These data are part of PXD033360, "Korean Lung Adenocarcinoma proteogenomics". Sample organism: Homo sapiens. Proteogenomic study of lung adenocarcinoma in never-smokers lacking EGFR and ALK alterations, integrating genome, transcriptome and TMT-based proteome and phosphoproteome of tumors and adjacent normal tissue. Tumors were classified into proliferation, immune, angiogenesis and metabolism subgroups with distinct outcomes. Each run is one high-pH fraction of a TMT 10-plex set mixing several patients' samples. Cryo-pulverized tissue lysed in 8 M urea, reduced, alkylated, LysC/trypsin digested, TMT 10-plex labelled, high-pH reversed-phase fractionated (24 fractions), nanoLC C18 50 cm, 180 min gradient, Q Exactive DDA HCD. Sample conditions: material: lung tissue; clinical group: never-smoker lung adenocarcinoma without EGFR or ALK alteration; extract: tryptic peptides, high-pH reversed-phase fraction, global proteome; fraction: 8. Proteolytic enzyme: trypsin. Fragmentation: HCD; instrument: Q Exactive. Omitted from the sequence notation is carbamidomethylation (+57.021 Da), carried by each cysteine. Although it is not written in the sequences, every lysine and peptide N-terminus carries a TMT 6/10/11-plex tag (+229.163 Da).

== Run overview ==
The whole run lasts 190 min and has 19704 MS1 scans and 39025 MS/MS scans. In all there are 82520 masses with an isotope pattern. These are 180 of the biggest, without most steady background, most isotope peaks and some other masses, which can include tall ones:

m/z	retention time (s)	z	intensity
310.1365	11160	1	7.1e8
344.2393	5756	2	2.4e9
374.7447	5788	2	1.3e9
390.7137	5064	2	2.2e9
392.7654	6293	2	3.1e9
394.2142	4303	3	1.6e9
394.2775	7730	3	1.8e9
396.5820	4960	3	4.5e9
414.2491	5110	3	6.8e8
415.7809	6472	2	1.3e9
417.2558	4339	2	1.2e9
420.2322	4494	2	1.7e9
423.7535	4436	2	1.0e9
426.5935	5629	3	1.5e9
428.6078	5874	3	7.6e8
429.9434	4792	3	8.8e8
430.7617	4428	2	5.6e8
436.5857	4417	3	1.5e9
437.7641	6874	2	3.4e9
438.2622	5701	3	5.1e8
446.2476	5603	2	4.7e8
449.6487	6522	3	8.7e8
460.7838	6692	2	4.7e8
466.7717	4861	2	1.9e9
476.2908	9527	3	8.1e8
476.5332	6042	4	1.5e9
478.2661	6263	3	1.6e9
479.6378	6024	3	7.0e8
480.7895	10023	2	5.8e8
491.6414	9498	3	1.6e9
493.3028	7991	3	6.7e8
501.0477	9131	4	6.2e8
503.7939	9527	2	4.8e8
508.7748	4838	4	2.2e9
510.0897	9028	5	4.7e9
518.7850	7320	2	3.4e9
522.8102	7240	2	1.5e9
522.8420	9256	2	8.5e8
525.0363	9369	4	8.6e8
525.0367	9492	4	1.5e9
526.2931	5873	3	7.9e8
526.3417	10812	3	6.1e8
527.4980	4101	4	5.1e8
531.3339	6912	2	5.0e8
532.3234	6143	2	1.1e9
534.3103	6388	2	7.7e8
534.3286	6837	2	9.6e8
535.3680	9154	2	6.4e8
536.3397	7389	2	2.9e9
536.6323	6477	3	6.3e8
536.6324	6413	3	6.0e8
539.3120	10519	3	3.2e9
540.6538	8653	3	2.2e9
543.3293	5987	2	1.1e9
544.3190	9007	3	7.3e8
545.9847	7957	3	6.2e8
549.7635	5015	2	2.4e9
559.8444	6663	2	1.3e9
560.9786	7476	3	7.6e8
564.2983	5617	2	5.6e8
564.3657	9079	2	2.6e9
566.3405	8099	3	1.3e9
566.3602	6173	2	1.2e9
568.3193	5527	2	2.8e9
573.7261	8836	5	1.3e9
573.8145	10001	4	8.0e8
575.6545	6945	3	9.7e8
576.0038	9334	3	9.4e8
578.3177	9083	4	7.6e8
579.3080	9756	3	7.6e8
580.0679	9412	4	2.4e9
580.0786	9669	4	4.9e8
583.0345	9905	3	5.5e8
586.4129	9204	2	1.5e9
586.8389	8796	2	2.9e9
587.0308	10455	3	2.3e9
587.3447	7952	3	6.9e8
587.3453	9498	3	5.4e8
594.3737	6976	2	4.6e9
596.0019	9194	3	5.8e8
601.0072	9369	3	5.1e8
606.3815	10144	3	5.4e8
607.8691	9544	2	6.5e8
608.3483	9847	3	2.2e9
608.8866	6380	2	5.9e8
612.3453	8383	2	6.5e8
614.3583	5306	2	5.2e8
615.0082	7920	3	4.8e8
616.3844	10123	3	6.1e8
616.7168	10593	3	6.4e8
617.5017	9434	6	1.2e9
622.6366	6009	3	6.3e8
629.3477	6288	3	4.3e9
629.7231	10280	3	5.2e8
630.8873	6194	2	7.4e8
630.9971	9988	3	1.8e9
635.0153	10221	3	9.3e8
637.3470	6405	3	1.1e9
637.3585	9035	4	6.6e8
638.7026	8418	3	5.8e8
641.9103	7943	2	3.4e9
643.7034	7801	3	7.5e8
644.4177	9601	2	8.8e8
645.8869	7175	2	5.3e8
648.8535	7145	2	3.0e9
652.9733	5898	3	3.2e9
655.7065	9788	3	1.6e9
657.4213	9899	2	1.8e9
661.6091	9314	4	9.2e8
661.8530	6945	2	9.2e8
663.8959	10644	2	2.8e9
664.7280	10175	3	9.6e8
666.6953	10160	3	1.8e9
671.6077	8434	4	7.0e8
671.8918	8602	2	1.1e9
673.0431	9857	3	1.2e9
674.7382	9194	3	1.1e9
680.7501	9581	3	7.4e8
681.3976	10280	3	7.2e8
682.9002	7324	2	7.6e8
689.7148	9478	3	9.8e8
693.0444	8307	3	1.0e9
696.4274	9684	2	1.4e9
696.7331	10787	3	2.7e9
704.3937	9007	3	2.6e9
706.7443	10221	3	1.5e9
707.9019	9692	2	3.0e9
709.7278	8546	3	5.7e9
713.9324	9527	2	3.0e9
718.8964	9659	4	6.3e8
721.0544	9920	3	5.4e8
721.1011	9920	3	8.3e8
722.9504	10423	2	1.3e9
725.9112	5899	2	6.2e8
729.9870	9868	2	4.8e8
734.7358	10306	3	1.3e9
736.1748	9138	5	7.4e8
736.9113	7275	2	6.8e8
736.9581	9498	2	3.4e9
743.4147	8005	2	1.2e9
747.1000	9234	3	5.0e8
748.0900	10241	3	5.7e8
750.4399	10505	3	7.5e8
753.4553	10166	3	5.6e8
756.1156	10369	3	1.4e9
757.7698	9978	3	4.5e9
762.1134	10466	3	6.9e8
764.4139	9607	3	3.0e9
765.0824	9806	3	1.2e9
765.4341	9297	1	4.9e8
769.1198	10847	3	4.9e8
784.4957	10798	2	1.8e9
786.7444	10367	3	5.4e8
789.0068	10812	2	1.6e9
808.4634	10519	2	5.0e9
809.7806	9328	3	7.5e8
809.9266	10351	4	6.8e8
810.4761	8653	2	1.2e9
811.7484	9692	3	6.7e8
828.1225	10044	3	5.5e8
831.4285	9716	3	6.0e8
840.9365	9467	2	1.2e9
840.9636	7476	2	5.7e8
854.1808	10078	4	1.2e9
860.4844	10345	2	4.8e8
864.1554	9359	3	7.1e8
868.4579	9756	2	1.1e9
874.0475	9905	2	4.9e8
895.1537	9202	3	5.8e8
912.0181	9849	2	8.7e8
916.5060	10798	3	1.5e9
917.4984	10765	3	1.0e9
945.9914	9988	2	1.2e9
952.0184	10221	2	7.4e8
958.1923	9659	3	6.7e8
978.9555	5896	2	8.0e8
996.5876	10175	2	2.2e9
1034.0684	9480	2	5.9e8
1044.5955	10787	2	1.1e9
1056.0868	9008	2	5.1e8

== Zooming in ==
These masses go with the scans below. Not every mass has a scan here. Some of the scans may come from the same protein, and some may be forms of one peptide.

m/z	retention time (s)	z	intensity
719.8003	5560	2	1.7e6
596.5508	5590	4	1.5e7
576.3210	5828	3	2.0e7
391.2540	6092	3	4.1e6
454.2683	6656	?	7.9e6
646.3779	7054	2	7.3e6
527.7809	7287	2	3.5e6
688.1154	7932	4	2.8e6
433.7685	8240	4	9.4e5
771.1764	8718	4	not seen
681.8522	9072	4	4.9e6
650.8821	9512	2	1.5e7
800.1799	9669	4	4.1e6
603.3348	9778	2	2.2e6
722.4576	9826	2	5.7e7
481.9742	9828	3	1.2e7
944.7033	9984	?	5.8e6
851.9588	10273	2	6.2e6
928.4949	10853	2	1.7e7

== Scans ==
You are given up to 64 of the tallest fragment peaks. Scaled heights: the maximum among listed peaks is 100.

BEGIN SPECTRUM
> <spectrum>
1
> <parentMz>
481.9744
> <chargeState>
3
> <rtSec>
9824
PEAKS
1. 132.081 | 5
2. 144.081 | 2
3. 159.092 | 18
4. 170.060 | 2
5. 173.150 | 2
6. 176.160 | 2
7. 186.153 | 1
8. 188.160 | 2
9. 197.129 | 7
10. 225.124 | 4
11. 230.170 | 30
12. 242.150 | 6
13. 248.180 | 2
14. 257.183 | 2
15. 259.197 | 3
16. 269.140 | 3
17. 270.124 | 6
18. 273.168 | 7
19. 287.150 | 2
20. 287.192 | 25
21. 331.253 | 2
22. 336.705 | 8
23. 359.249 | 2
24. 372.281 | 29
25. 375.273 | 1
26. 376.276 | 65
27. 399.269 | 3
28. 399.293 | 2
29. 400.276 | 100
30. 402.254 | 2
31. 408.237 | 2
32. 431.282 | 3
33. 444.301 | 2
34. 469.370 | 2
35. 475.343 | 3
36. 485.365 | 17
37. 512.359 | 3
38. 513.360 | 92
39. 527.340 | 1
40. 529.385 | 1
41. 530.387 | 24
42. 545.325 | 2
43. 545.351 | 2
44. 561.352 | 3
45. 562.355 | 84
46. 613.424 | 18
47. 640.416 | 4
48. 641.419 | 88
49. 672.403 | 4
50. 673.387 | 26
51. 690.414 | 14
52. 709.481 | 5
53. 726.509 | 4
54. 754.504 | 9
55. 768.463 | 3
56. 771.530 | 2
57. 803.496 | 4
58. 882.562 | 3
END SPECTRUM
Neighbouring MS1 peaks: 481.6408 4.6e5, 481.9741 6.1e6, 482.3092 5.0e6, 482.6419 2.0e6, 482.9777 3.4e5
Suggested sequence: GLLQLQWK
Reliability: 0.99
Also possible: none close
From: Mitochondrial import receptor subunit TOM70 (TOMM70, O94826)
Fragment assignments: 376.276 (y1) | 562.355 (y2) | 690.414 (y3) | 803.496 (y4) | 402.254 (y4++) | 287.192 (b1) | 400.276 (b2) | 513.360 (b3) | 641.419 (b4) | 754.504 (b5) | 882.562 (b6) | 359.249 (y1-NH3) | 545.325 (y2-NH3) | 273.168 (y2-NH3++) | 672.403 (y3-H2O) | 673.387 (y3-NH3) | 259.197 (a1) | 372.281 (a2) | 485.365 (a3) | 613.424 (a4) | 726.509 (a5) | 242.150 (int LQ) | 159.092 (imm(W)) | 230.170 (cleaved tag)

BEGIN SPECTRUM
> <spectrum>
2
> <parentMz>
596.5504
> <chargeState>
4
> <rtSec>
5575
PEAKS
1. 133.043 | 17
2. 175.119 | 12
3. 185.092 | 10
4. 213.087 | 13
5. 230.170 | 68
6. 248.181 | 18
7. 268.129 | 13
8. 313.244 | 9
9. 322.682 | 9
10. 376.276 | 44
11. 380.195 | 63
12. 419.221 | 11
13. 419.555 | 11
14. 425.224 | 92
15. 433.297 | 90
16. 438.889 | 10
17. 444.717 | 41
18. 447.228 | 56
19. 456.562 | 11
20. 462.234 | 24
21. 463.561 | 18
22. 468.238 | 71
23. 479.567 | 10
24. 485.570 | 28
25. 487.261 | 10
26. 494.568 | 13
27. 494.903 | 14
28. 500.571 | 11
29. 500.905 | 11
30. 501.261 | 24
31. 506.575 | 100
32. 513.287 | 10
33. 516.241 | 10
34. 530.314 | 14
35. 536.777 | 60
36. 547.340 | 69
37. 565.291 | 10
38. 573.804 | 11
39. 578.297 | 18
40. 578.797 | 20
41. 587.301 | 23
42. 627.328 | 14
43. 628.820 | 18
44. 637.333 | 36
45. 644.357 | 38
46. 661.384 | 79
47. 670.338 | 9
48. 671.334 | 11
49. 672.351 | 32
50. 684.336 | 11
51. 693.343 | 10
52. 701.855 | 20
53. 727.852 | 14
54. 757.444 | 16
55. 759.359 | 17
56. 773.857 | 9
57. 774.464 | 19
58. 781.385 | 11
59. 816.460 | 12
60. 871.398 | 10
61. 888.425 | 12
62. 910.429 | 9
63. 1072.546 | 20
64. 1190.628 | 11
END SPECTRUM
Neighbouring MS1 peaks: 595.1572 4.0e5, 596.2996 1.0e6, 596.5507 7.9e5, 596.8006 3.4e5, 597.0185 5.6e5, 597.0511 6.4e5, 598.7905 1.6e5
Suggested sequence: EREDEIATM[Oxidation]ECINNGK
Reliability: 0.90
Also possible: none close
From: 4-trimethylaminobutyraldehyde dehydrogenase (ALDH9A1, P49189)
Fragment assignments: 376.276 (y1) | 433.297 (y2) | 547.340 (y3) | 661.384 (y4) | 774.464 (y5) | 644.357 (b3) | 322.682 (b3++) | 380.195 (b4++) | 888.425 (b5) | 444.717 (b5++) | 501.261 (b6++) | 1072.546 (b7) | 536.777 (b7++) | 587.301 (b8++) | 530.314 (y3-NH3) | 757.444 (y5-NH3) | 627.328 (b3-NH3) | 871.398 (b5-NH3) | 578.297 (b8-H2O++) | 133.043 (imm(C(cam))) | 230.170 (cleaved tag) | 578.797 (b8-H2O++ 13C)

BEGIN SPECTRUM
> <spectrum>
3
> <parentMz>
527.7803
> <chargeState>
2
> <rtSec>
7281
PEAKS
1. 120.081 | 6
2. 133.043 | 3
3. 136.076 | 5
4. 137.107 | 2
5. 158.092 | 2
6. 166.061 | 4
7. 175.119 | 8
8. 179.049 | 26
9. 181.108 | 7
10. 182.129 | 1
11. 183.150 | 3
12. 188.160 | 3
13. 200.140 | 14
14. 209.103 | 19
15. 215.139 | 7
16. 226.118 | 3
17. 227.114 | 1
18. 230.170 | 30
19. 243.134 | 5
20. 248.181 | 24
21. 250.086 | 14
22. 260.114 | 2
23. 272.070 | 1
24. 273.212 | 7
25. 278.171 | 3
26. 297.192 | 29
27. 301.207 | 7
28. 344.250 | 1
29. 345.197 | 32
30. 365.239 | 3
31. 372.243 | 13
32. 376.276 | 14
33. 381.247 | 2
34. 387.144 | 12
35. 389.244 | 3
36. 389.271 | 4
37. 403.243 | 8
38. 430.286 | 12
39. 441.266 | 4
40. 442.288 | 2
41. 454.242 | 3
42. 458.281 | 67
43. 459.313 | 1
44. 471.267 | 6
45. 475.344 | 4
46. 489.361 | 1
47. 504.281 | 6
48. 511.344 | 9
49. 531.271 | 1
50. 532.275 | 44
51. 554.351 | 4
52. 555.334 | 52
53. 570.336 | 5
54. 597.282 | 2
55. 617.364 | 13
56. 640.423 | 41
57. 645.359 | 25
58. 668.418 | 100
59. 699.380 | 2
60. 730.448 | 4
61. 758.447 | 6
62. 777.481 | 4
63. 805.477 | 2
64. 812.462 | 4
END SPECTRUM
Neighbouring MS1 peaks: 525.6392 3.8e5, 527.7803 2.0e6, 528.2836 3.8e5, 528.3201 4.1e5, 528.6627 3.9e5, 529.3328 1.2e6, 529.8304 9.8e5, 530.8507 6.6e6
Suggested sequence: DLPIHAC
Reliability: 0.95
Also possible: none close
From: Regulator of nonsense transcripts 1 (UPF1, Q92900)
Fragment assignments: 179.049 (y1) | 250.086 (y2) | 387.144 (y3) | 597.282 (y5) | 345.197 (b1) | 458.281 (b2) | 555.334 (b3) | 668.418 (b4) | 805.477 (b5) | 403.243 (b5++) | 430.286 (a2) | 640.423 (a4) | 777.481 (a5) | 181.108 (int HA-CO) | 209.103 (int HA) | 133.043 (imm(C(cam))) | 230.170 (cleaved tag)

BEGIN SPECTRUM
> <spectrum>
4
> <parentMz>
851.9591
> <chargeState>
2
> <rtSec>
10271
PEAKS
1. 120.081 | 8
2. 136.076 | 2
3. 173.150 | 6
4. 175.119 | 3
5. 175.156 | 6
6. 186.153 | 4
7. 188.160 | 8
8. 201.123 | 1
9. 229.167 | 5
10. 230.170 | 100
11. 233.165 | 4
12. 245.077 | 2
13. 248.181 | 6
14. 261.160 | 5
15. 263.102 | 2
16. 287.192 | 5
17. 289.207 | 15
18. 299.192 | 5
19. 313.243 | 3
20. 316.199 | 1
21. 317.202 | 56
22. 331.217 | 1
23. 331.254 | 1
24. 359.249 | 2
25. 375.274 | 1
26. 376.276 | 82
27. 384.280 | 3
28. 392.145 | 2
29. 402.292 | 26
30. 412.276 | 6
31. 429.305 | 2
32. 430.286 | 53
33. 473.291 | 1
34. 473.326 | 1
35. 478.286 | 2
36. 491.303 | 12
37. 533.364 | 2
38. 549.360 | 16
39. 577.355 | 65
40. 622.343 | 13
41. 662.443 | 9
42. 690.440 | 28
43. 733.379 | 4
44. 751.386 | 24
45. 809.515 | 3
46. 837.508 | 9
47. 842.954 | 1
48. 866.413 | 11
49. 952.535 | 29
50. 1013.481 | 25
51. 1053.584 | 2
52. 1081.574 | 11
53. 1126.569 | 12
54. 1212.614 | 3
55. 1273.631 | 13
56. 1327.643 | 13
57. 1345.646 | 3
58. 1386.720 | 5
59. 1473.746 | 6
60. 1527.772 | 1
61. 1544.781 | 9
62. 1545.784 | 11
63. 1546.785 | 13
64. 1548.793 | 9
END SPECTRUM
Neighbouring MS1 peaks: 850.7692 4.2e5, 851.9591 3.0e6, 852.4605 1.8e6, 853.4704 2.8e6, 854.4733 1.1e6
Suggested sequence: SIFIFDEMDK
Reliability: 0.80
Also possible: SLFLFDEMDK (0.20)
From: Torsin-1A (TOR1A, O14656) (or a close relative)
Fragment assignments (top candidate): 376.276 (y1) | 491.303 (y2) | 622.343 (y3) | 751.386 (y4) | 866.413 (y5) | 1013.481 (y6) | 1126.569 (y7) | 1273.631 (y8) | 1386.720 (y9) | 317.202 (b1) | 430.286 (b2) | 577.355 (b3) | 690.440 (b4) | 837.508 (b5) | 952.535 (b6) | 1081.574 (b7) | 1212.614 (b8) | 1327.643 (b9) | 359.249 (y1-NH3) | 473.291 (y2-H2O) | 733.379 (y4-H2O) | 412.276 (b2-H2O) | 289.207 (a1) | 402.292 (a2) | 549.360 (a3) | 662.443 (a4) | 809.515 (a5) | 1053.584 (a7) | 842.954 (prec-H2O++) | 233.165 (int IF-CO) | 245.077 (int DE) | 261.160 (int IF) | 263.102 (int FD) | 392.145 (int FDE) | 120.081 (imm(F)) | 230.170 (cleaved tag)

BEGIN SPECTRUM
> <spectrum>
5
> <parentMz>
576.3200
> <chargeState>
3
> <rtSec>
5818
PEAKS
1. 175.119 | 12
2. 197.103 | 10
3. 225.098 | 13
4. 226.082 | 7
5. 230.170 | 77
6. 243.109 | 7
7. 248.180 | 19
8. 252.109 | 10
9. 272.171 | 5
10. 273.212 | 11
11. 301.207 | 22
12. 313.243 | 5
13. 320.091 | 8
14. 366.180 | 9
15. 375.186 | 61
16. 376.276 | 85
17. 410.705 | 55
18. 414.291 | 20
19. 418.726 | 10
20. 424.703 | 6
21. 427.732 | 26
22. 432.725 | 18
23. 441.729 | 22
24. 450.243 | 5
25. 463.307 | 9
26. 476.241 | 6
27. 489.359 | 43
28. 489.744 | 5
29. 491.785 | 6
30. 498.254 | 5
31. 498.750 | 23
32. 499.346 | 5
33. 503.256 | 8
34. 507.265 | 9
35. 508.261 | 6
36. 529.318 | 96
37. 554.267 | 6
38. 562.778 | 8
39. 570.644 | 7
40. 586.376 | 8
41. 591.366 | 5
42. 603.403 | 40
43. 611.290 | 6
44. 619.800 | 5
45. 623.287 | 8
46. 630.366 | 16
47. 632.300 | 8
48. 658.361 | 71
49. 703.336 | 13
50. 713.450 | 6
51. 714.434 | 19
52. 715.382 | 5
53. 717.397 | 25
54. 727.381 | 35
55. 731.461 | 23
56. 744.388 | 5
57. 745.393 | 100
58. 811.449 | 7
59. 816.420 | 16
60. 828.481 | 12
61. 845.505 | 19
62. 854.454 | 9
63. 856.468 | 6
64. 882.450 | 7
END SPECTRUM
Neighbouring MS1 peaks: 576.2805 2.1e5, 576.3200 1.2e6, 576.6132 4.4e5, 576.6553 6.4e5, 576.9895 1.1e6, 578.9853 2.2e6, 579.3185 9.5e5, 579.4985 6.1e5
Suggested sequence: ALDESHNQNLK
Reliability: 0.99
Also possible: none close
From: Serine/threonine-protein kinase 10 (STK10, O94804)
Fragment assignments: 376.276 (y1) | 489.359 (y2) | 603.403 (y3) | 731.461 (y4) | 845.505 (y5) | 491.785 (y6++) | 301.207 (b1) | 414.291 (b2) | 529.318 (b3) | 658.361 (b4) | 745.393 (b5) | 882.450 (b6) | 441.729 (b6++) | 498.750 (b7++) | 562.778 (b8++) | 619.800 (b9++) | 586.376 (y3-NH3) | 713.450 (y4-H2O) | 714.434 (y4-NH3) | 828.481 (y5-NH3) | 727.381 (b5-H2O) | 432.725 (b6-H2O++) | 489.744 (b7-H2O++) | 554.267 (b8-NH3++) | 611.290 (b9-NH3++) | 273.212 (a1) | 630.366 (a4) | 717.397 (a5) | 854.454 (a6) | 570.644 (prec-NH3+++) | 197.103 (int SH-CO) | 225.098 (int SH) | 243.109 (int NQ) | 252.109 (int HN) | 230.170 (cleaved tag)

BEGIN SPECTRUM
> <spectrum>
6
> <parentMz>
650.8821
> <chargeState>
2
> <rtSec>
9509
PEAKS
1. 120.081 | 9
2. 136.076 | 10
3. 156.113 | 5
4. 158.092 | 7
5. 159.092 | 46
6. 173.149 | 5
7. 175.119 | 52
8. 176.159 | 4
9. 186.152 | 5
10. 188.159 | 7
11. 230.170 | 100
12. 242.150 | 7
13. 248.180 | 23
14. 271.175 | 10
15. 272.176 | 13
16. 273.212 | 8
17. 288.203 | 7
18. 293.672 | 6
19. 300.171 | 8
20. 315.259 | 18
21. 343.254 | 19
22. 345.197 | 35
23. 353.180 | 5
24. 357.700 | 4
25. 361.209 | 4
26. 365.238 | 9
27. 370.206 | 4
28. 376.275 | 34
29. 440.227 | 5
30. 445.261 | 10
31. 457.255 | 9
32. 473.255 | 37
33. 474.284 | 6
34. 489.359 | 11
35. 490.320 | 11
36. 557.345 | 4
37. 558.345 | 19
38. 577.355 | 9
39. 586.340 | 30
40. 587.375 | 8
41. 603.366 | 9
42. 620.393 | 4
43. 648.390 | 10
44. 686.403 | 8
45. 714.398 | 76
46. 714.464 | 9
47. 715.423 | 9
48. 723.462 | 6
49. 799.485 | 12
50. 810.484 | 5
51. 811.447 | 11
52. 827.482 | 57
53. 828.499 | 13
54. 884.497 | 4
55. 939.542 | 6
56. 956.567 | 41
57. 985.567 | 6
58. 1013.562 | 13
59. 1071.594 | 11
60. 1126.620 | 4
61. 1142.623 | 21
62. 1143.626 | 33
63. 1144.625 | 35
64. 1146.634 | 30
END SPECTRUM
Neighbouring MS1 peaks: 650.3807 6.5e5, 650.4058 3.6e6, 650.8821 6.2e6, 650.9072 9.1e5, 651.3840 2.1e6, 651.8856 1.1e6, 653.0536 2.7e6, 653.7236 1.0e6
Suggested sequence: DQLQLWIR
Reliability: 0.99
Also possible: none close
From: Torsin-1A (TOR1A, O14656)
Fragment assignments: 175.119 (y1) | 288.203 (y2) | 474.284 (y3) | 715.423 (y5) | 956.567 (y7) | 345.197 (b1) | 473.255 (b2) | 586.340 (b3) | 714.398 (b4) | 827.482 (b5) | 1013.562 (b6) | 158.092 (y1-NH3) | 271.175 (y2-NH3) | 457.255 (y3-NH3) | 939.542 (y7-NH3) | 445.261 (a2) | 558.345 (a3) | 686.403 (a4) | 799.485 (a5) | 985.567 (a6) | 242.150 (int QL) | 272.176 (int LW-CO) | 300.171 (int LW) | 370.206 (int QLQ) | 159.092 (imm(W)) | 230.170 (cleaved tag)

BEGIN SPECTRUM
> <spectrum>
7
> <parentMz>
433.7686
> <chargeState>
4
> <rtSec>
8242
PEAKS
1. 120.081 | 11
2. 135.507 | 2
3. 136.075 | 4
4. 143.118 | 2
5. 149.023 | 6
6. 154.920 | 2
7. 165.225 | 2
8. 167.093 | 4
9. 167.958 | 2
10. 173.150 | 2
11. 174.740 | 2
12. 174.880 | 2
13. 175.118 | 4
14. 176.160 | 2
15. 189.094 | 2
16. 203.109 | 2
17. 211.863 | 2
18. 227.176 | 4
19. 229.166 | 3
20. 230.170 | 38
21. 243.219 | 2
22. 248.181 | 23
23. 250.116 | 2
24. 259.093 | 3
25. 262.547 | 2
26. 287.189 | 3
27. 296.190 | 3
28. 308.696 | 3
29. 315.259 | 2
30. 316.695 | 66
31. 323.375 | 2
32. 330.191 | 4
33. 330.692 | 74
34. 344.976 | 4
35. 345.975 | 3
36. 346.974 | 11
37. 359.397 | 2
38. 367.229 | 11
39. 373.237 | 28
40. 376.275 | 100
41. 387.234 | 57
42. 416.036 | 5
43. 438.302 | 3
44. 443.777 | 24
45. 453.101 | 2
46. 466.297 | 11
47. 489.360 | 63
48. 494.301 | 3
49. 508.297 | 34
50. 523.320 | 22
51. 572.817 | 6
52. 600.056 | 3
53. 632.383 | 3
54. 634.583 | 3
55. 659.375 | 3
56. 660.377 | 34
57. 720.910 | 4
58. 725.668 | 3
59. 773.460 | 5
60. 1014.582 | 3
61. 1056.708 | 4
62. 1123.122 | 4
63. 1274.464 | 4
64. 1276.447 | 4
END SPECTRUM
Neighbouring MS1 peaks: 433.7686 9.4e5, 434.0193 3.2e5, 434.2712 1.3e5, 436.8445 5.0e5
Suggested sequence: HVGHLLEEVLK
Reliability: 0.99
Also possible: none close
From: D-ribitol-5-phosphate cytidylyltransferase (CRPPA, A4D126)
Fragment assignments: 376.275 (y1) | 489.360 (y2) | 367.229 (b1) | 466.297 (b2) | 523.320 (b3) | 660.377 (b4) | 330.692 (b4++) | 773.460 (b5) | 387.234 (b5++) | 443.777 (b6++) | 296.190 (b6+++) | 508.297 (b7++) | 572.817 (b8++) | 438.302 (a2) | 632.383 (a4) | 227.176 (int LL) | 259.093 (int EE) | 230.170 (cleaved tag)

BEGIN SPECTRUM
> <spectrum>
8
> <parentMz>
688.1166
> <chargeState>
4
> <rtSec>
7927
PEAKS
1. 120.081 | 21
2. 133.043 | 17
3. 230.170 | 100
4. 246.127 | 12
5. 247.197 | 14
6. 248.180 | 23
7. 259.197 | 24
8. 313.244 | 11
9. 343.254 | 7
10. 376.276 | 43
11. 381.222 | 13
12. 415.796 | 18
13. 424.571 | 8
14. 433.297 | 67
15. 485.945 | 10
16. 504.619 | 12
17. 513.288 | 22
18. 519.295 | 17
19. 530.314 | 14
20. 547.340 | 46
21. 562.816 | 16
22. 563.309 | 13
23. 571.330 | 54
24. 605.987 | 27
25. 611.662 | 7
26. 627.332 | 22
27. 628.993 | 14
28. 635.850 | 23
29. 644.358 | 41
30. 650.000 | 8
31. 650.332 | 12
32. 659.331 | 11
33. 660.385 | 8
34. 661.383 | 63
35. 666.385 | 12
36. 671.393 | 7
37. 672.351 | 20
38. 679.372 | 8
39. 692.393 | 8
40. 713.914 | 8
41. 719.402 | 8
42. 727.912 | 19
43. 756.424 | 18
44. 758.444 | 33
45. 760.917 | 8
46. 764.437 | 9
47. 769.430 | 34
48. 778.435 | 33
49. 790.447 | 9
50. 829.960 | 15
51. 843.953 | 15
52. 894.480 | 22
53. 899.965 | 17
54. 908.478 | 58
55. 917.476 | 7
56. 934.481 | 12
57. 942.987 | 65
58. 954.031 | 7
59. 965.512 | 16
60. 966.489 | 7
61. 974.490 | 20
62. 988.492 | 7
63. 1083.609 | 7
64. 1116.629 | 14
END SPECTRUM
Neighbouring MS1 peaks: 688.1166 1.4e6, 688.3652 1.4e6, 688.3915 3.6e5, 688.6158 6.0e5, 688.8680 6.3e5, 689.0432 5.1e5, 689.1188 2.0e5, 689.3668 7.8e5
Compared with scan 2, this peptide measures about 366.26 Da heavier. Recurring here: that scan's y1, y2, y3 and y4.
Suggested sequence: IIREREDEIATMECINNGK
Reliability: 0.99
Also possible: none close
From: 4-trimethylaminobutyraldehyde dehydrogenase (ALDH9A1, P49189)
Fragment assignments: 376.276 (y1) | 433.297 (y2) | 547.340 (y3) | 661.383 (y4) | 343.254 (b1) | 571.330 (b7++) | 381.222 (b7+++) | 635.850 (b8++) | 692.393 (b9++) | 727.912 (b10++) | 778.435 (b11++) | 519.295 (b11+++) | 843.953 (b12++) | 908.478 (b13++) | 605.987 (b13+++) | 988.492 (b14++) | 659.331 (b14+++) | 530.314 (y3-NH3) | 644.358 (y4-NH3) | 917.476 (y6-NH3) | 562.816 (b7-NH3++) | 627.332 (b8-NH3++) | 719.402 (b10-NH3++) | 769.430 (b11-H2O++) | 899.965 (b13-NH3++) | 133.043 (imm(C(cam))) | 230.170 (cleaved tag)

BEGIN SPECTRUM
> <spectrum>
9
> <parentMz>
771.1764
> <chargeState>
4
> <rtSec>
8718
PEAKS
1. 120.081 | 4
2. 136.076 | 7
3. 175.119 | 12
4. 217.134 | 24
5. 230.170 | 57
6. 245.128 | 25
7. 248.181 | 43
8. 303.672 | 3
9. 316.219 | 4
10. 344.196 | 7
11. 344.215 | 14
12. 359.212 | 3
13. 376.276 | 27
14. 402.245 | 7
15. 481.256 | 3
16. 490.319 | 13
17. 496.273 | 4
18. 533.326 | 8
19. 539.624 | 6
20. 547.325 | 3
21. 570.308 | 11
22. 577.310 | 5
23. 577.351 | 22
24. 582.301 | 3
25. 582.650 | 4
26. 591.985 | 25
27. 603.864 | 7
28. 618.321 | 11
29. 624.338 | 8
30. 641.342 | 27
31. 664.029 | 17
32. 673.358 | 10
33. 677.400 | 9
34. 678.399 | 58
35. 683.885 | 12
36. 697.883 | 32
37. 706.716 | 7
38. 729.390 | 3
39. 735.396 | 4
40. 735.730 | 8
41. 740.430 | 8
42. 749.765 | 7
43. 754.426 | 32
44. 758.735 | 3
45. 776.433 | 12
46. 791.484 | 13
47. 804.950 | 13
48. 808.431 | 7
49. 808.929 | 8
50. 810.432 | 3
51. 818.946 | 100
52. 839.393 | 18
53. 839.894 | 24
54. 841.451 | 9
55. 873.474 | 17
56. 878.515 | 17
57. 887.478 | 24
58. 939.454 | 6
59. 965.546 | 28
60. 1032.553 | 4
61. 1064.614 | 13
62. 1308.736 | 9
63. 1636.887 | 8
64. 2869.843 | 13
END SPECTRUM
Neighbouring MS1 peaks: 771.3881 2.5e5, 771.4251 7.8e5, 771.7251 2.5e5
Suggested sequence: NPETRPSAAQLLEHPFVSSITSNK
Reliability: 0.99
Also possible: none close
From: Serine/threonine-protein kinase 10 (STK10, O94804)
Fragment assignments: 376.276 (y1) | 490.319 (y2) | 577.351 (y3) | 678.399 (y4) | 791.484 (y5) | 878.515 (y6) | 965.546 (y7) | 1064.614 (y8) | 1308.736 (y10) | 344.215 (b1) | 570.308 (b3) | 577.310 (b9++) | 641.342 (b10++) | 697.883 (b11++) | 754.426 (b12++) | 1636.887 (b13) | 818.946 (b13++) | 887.478 (b14++) | 591.985 (b14+++) | 624.338 (b15+++) | 673.358 (b16+++) | 735.396 (b18+++) | 810.432 (b5-NH3) | 316.219 (a1) | 217.134 (int PF-CO) | 245.128 (int PF) | 344.196 (int PFV) | 481.256 (int HPFV) | 120.081 (imm(F)) | 230.170 (cleaved tag) | 735.730 (b18+++ 13C)

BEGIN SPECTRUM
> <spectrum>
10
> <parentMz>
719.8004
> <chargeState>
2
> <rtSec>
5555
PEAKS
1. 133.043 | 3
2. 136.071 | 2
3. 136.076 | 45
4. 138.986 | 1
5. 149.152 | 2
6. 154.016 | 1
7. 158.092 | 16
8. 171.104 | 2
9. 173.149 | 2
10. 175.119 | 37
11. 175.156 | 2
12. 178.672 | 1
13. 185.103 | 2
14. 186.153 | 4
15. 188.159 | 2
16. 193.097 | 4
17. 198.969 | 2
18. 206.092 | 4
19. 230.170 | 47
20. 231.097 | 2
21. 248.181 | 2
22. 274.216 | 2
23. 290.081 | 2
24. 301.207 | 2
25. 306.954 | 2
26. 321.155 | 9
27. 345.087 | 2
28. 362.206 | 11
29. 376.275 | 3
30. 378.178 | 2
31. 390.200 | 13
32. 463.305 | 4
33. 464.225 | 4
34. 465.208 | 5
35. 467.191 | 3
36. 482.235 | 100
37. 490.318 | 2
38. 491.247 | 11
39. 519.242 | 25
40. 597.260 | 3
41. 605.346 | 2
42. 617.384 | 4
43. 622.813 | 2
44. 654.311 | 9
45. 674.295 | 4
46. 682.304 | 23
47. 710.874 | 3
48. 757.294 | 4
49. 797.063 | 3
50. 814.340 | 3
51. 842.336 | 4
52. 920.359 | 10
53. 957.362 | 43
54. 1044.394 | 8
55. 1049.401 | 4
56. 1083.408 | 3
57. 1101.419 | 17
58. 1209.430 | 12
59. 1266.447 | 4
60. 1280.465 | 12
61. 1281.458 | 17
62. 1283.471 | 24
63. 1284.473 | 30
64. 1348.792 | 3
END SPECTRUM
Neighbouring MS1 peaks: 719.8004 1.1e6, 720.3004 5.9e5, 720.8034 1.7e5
Suggested sequence: CEYCDSGYR
Reliability: 0.99
Also possible: none close
From: Latent-transforming growth factor beta-binding protein 1 (LTBP1, Q14766)
Fragment assignments: 175.119 (y1) | 482.235 (y4) | 597.260 (y5) | 757.294 (y6) | 920.359 (y7) | 1049.401 (y8) | 390.200 (b1) | 519.242 (b2) | 682.304 (b3) | 842.336 (b4) | 957.362 (b5) | 1044.394 (b6) | 1101.419 (b7) | 158.092 (y1-NH3) | 321.155 (y2-NH3) | 378.178 (y3-NH3) | 464.225 (y4-H2O) | 465.208 (y4-NH3) | 1083.408 (b7-H2O) | 362.206 (a1) | 491.247 (a2) | 654.311 (a3) | 814.340 (a4) | 133.043 (imm(C(cam))) | 136.076 (imm(Y)) | 230.170 (cleaved tag)

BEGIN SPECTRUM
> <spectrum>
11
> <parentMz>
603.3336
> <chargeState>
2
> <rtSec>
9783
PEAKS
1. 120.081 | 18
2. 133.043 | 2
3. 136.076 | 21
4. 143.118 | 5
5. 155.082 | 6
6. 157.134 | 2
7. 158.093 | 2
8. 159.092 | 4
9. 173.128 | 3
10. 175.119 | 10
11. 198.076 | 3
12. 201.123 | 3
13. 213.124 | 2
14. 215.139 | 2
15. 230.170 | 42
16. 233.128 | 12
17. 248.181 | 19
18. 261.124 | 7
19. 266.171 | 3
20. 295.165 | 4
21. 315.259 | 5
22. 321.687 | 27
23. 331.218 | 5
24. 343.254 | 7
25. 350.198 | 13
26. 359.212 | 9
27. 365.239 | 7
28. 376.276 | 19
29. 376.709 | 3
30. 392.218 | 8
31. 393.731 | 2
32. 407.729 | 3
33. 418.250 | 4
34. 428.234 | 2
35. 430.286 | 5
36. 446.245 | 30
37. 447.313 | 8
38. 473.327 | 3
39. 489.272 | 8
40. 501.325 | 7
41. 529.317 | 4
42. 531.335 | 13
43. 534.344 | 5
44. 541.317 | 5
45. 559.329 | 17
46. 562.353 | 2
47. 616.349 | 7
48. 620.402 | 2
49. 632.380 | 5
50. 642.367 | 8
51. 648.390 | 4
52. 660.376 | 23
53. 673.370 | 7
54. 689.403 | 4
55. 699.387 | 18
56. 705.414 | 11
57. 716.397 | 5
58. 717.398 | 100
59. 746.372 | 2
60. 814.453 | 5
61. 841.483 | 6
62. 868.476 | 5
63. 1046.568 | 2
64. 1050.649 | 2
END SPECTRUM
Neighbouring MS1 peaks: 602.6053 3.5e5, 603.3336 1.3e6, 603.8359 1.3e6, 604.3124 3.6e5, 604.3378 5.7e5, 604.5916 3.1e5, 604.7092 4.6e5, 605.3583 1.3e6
Suggested sequence: ESLTGPPYL
Reliability: 0.99
Also possible: none close
From: N-alpha-acetyltransferase 38, NatC auxiliary subunit (NAA38, Q9BRA0)
Fragment assignments: 295.165 (y2) | 392.218 (y3) | 489.272 (y4) | 359.212 (b1) | 446.245 (b2) | 559.329 (b3) | 660.376 (b4) | 717.398 (b5) | 814.453 (b6) | 428.234 (b2-H2O) | 541.317 (b3-H2O) | 642.367 (b4-H2O) | 699.387 (b5-H2O) | 331.218 (a1) | 418.250 (a2) | 531.335 (a3) | 632.380 (a4) | 689.403 (a5) | 155.082 (int GP) | 173.128 (int SL-CO) | 201.123 (int SL) | 215.139 (int LT) | 233.128 (int PY-CO) | 261.124 (int PY) | 136.076 (imm(Y)) | 230.170 (cleaved tag)

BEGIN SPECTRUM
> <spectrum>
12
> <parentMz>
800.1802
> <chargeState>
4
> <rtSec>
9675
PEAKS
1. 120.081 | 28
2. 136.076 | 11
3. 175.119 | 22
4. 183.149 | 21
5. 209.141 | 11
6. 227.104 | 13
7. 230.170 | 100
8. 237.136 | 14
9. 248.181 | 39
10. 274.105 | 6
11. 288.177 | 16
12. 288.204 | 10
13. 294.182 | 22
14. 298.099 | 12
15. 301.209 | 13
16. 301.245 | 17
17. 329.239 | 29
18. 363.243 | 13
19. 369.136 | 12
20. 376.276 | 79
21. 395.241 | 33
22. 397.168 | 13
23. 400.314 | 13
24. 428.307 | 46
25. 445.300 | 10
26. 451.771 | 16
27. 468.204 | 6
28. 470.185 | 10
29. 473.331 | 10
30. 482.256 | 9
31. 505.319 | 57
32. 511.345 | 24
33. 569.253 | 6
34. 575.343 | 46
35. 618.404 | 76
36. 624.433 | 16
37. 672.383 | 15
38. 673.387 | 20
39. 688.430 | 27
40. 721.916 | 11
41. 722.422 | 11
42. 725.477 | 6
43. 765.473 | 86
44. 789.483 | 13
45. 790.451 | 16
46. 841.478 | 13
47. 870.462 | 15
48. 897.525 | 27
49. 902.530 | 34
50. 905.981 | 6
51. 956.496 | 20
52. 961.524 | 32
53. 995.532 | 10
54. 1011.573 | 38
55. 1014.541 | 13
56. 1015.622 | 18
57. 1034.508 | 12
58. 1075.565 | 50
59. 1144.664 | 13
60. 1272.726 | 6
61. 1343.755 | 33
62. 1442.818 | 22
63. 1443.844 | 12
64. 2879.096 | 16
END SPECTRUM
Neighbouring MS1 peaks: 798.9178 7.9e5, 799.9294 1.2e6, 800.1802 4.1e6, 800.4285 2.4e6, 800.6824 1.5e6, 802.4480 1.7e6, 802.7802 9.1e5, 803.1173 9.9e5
Suggested sequence: VVM[Oxidation]ITGDNPLTACHVAQELHFIEK via the M+1 peak
Reliability: 0.99
Also possible: none close
From: Endoplasmic reticulum transmembrane helix translocase (ATP13A1, Q9HD20)
Fragment assignments: 376.276 (y1) | 505.319 (y2) | 618.404 (y3) | 765.473 (y4) | 902.530 (y5) | 451.771 (y5++) | 1015.622 (y6) | 1144.664 (y7) | 1272.726 (y8) | 1343.755 (y9) | 672.383 (y9++) | 1442.818 (y10) | 721.916 (y10++) | 790.451 (y11++) | 870.462 (y12++) | 905.981 (y13++) | 956.496 (y14++) | 329.239 (b1) | 428.307 (b2) | 575.343 (b3) | 688.430 (b4) | 789.483 (b5) | 961.524 (b7) | 1075.565 (b8) | 511.345 (b3-CH4SO) | 624.433 (b4-CH4SO) | 725.477 (b5-CH4SO) | 897.525 (b7-CH4SO) | 1011.573 (b8-CH4SO) | 301.245 (a1) | 400.314 (a2) | 209.141 (int HV-CO) | 237.136 (int HV) | 274.105 (int TGD) | 298.099 (int CH) | 369.136 (int ACH) | 397.168 (int CHV) | 468.204 (int ACHV) | 470.185 (int TACH) | 120.081 (imm(F)) | 230.170 (cleaved tag) | 722.422 (y10++ 13C)

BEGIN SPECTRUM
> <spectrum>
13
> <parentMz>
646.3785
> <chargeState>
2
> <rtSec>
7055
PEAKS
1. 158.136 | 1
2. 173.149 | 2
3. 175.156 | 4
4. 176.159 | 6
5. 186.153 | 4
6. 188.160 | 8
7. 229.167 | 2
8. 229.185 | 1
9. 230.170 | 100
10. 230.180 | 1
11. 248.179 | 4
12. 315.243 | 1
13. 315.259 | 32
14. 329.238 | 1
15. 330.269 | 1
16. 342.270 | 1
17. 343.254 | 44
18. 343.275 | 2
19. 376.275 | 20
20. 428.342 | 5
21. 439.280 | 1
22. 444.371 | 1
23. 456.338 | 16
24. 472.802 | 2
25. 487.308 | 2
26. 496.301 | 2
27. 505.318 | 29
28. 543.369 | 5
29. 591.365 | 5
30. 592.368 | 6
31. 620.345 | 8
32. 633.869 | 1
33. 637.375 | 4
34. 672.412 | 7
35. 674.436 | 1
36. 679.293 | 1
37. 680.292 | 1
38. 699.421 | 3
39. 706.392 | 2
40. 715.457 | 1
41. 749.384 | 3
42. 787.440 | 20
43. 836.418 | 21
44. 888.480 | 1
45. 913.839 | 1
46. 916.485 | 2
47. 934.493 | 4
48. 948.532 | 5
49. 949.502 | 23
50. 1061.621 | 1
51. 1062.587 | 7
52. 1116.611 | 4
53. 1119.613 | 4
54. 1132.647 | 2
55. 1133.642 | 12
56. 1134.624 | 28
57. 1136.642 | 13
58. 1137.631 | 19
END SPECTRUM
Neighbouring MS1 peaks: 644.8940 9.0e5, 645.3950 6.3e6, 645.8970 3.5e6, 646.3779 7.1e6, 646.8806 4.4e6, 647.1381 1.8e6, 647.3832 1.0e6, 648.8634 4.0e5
Suggested sequence: IISEDEK
Reliability: 0.99
Also possible: none close
From: Serine/threonine-protein kinase 10 (STK10, O94804)
Fragment assignments: 376.275 (y1) | 505.318 (y2) | 620.345 (y3) | 749.384 (y4) | 836.418 (y5) | 949.502 (y6) | 343.254 (b1) | 456.338 (b2) | 543.369 (b3) | 672.412 (b4) | 787.440 (b5) | 916.485 (b6) | 487.308 (y2-H2O) | 315.259 (a1) | 428.342 (a2) | 637.375 (prec-H2O++) | 230.170 (cleaved tag)

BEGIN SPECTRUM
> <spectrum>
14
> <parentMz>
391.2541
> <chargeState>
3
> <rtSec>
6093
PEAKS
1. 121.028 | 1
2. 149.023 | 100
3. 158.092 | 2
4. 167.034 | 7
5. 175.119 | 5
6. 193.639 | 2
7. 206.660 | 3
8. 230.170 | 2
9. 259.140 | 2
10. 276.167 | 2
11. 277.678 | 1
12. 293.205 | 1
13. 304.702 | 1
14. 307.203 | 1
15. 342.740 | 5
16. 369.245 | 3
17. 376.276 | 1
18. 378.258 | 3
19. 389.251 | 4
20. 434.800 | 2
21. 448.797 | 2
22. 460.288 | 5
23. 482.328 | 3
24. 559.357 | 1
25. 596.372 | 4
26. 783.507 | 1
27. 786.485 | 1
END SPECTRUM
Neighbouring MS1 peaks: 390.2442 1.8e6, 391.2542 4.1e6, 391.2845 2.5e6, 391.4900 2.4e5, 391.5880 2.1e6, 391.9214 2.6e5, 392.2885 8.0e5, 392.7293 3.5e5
Suggested sequence: RLNVALTR
Reliability: 0.85
Also possible: RLNVAITR (0.10)
From: Regulator of nonsense transcripts 1 (UPF1, Q92900) (or a close relative)
Fragment assignments (top candidate): 175.119 (y1) | 276.167 (y2) | 389.251 (y3) | 460.288 (y4) | 559.357 (y5) | 786.485 (y7) | 193.639 (b1++) | 307.203 (b3++) | 783.507 (b5) | 448.797 (b6++) | 158.092 (y1-NH3) | 259.140 (y2-NH3) | 482.328 (b2-NH3) | 596.372 (b3-NH3) | 230.170 (cleaved tag)

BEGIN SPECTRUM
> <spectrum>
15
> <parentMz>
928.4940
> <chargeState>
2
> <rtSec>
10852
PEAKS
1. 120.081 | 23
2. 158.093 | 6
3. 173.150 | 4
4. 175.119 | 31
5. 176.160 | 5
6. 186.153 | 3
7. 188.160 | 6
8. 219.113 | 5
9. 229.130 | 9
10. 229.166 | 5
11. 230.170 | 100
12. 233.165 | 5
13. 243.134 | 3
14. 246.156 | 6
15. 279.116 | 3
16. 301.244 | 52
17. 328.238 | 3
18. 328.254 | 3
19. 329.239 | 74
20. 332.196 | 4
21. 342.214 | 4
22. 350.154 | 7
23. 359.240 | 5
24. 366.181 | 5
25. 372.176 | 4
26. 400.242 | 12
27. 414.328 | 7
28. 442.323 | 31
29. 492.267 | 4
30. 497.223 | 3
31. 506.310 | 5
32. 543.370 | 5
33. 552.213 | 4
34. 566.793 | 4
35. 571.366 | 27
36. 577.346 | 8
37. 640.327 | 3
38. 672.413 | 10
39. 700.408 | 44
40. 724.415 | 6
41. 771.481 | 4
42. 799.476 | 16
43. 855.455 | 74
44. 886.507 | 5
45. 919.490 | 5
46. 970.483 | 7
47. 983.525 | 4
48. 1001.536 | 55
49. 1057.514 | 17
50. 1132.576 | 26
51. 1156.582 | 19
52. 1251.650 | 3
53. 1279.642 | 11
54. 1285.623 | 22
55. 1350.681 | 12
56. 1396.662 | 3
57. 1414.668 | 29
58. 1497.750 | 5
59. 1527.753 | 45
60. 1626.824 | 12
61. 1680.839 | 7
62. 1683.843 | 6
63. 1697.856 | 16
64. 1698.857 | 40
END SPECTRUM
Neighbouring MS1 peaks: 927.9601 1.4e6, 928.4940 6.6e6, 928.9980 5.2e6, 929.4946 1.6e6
Suggested sequence: VIEEVSDMFAFIAR
Reliability: 0.99
Also possible: none close
From: Prolyl endopeptidase (PREP, P48147)
Fragment assignments: 175.119 (y1) | 246.156 (y2) | 359.240 (y3) | 506.310 (y4) | 577.346 (y5) | 724.415 (y6) | 855.455 (y7) | 970.483 (y8) | 1057.514 (y9) | 1156.582 (y10) | 1285.623 (y11) | 1414.668 (y12) | 1527.753 (y13) | 329.239 (b1) | 442.323 (b2) | 571.366 (b3) | 700.408 (b4) | 799.476 (b5) | 886.507 (b6) | 1001.536 (b7) | 1132.576 (b8) | 1279.642 (b9) | 1350.681 (b10) | 1497.750 (b11) | 158.093 (y1-NH3) | 229.130 (y2-NH3) | 342.214 (y3-NH3) | 1396.662 (y12-H2O) | 983.525 (b7-H2O) | 301.244 (a1) | 414.328 (a2) | 543.370 (a3) | 672.413 (a4) | 771.481 (a5) | 1251.650 (a9) | 919.490 (prec-H2O++) | 219.113 (int FA) | 243.134 (int IE) | 279.116 (int MF) | 332.196 (int AFI) | 350.154 (int MFA) | 366.181 (int FAF) | 372.176 (int IEE) | 497.223 (int MFAF) | 120.081 (imm(F)) | 230.170 (cleaved tag)

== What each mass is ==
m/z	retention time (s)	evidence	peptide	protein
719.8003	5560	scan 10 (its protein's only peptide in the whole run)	CEYCDSGYR	LTBP1 (rests on one peptide)
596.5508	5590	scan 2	EREDEIATM[Oxidation]ECINNGK	ALDH9A1
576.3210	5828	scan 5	ALDESHNQNLK	STK10
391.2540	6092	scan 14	RLNVALTR	UPF1 (or a close relative)
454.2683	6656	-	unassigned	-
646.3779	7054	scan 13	IISEDEK	STK10
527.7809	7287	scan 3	DLPIHAC	UPF1
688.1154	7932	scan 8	IIREREDEIATMECINNGK	ALDH9A1
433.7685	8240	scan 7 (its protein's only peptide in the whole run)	HVGHLLEEVLK	CRPPA (rests on one peptide)
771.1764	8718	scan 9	NPETRPSAAQLLEHPFVSSITSNK	STK10
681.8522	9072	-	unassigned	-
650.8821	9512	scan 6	DQLQLWIR	TOR1A
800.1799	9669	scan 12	VVM[Oxidation]ITGDNPLTACHVAQELHFIEK via the M+1 peak	ATP13A1
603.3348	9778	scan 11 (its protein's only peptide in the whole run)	ESLTGPPYL	NAA38 (rests on one peptide)
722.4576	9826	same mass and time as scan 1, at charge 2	GLLQLQWK	TOMM70
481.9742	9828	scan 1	GLLQLQWK	TOMM70
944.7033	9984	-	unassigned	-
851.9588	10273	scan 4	SIFIFDEMDK (I or L uncertain)	TOR1A (or a close relative)
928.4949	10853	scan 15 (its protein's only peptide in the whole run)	VIEEVSDMFAFIAR	PREP (rests on one peptide)

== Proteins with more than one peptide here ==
- Scans 2 and 8: 2 peptides of 4-trimethylaminobutyraldehyde dehydrogenase (ALDH9A1, P49189). These scans cover residues 83-101 of its 494 residues.
- Scans 3 and 14: 2 peptides of Regulator of nonsense transcripts 1 (UPF1, Q92900). These scans cover residues 117-123 and 869-876 of its 1129 residues. 1 of the peptides could also come from a close relative.
- Scans 4 and 6: 2 peptides of Torsin-1A (TOR1A, O14656). These scans cover residues 149-156 and 165-174 of its 332 residues. 1 of the peptides could also come from a close relative.
- Scans 5, 9 and 13: 3 peptides of Serine/threonine-protein kinase 10 (STK10, O94804). These scans cover residues 278-301, 547-553 and 901-911 of its 968 residues.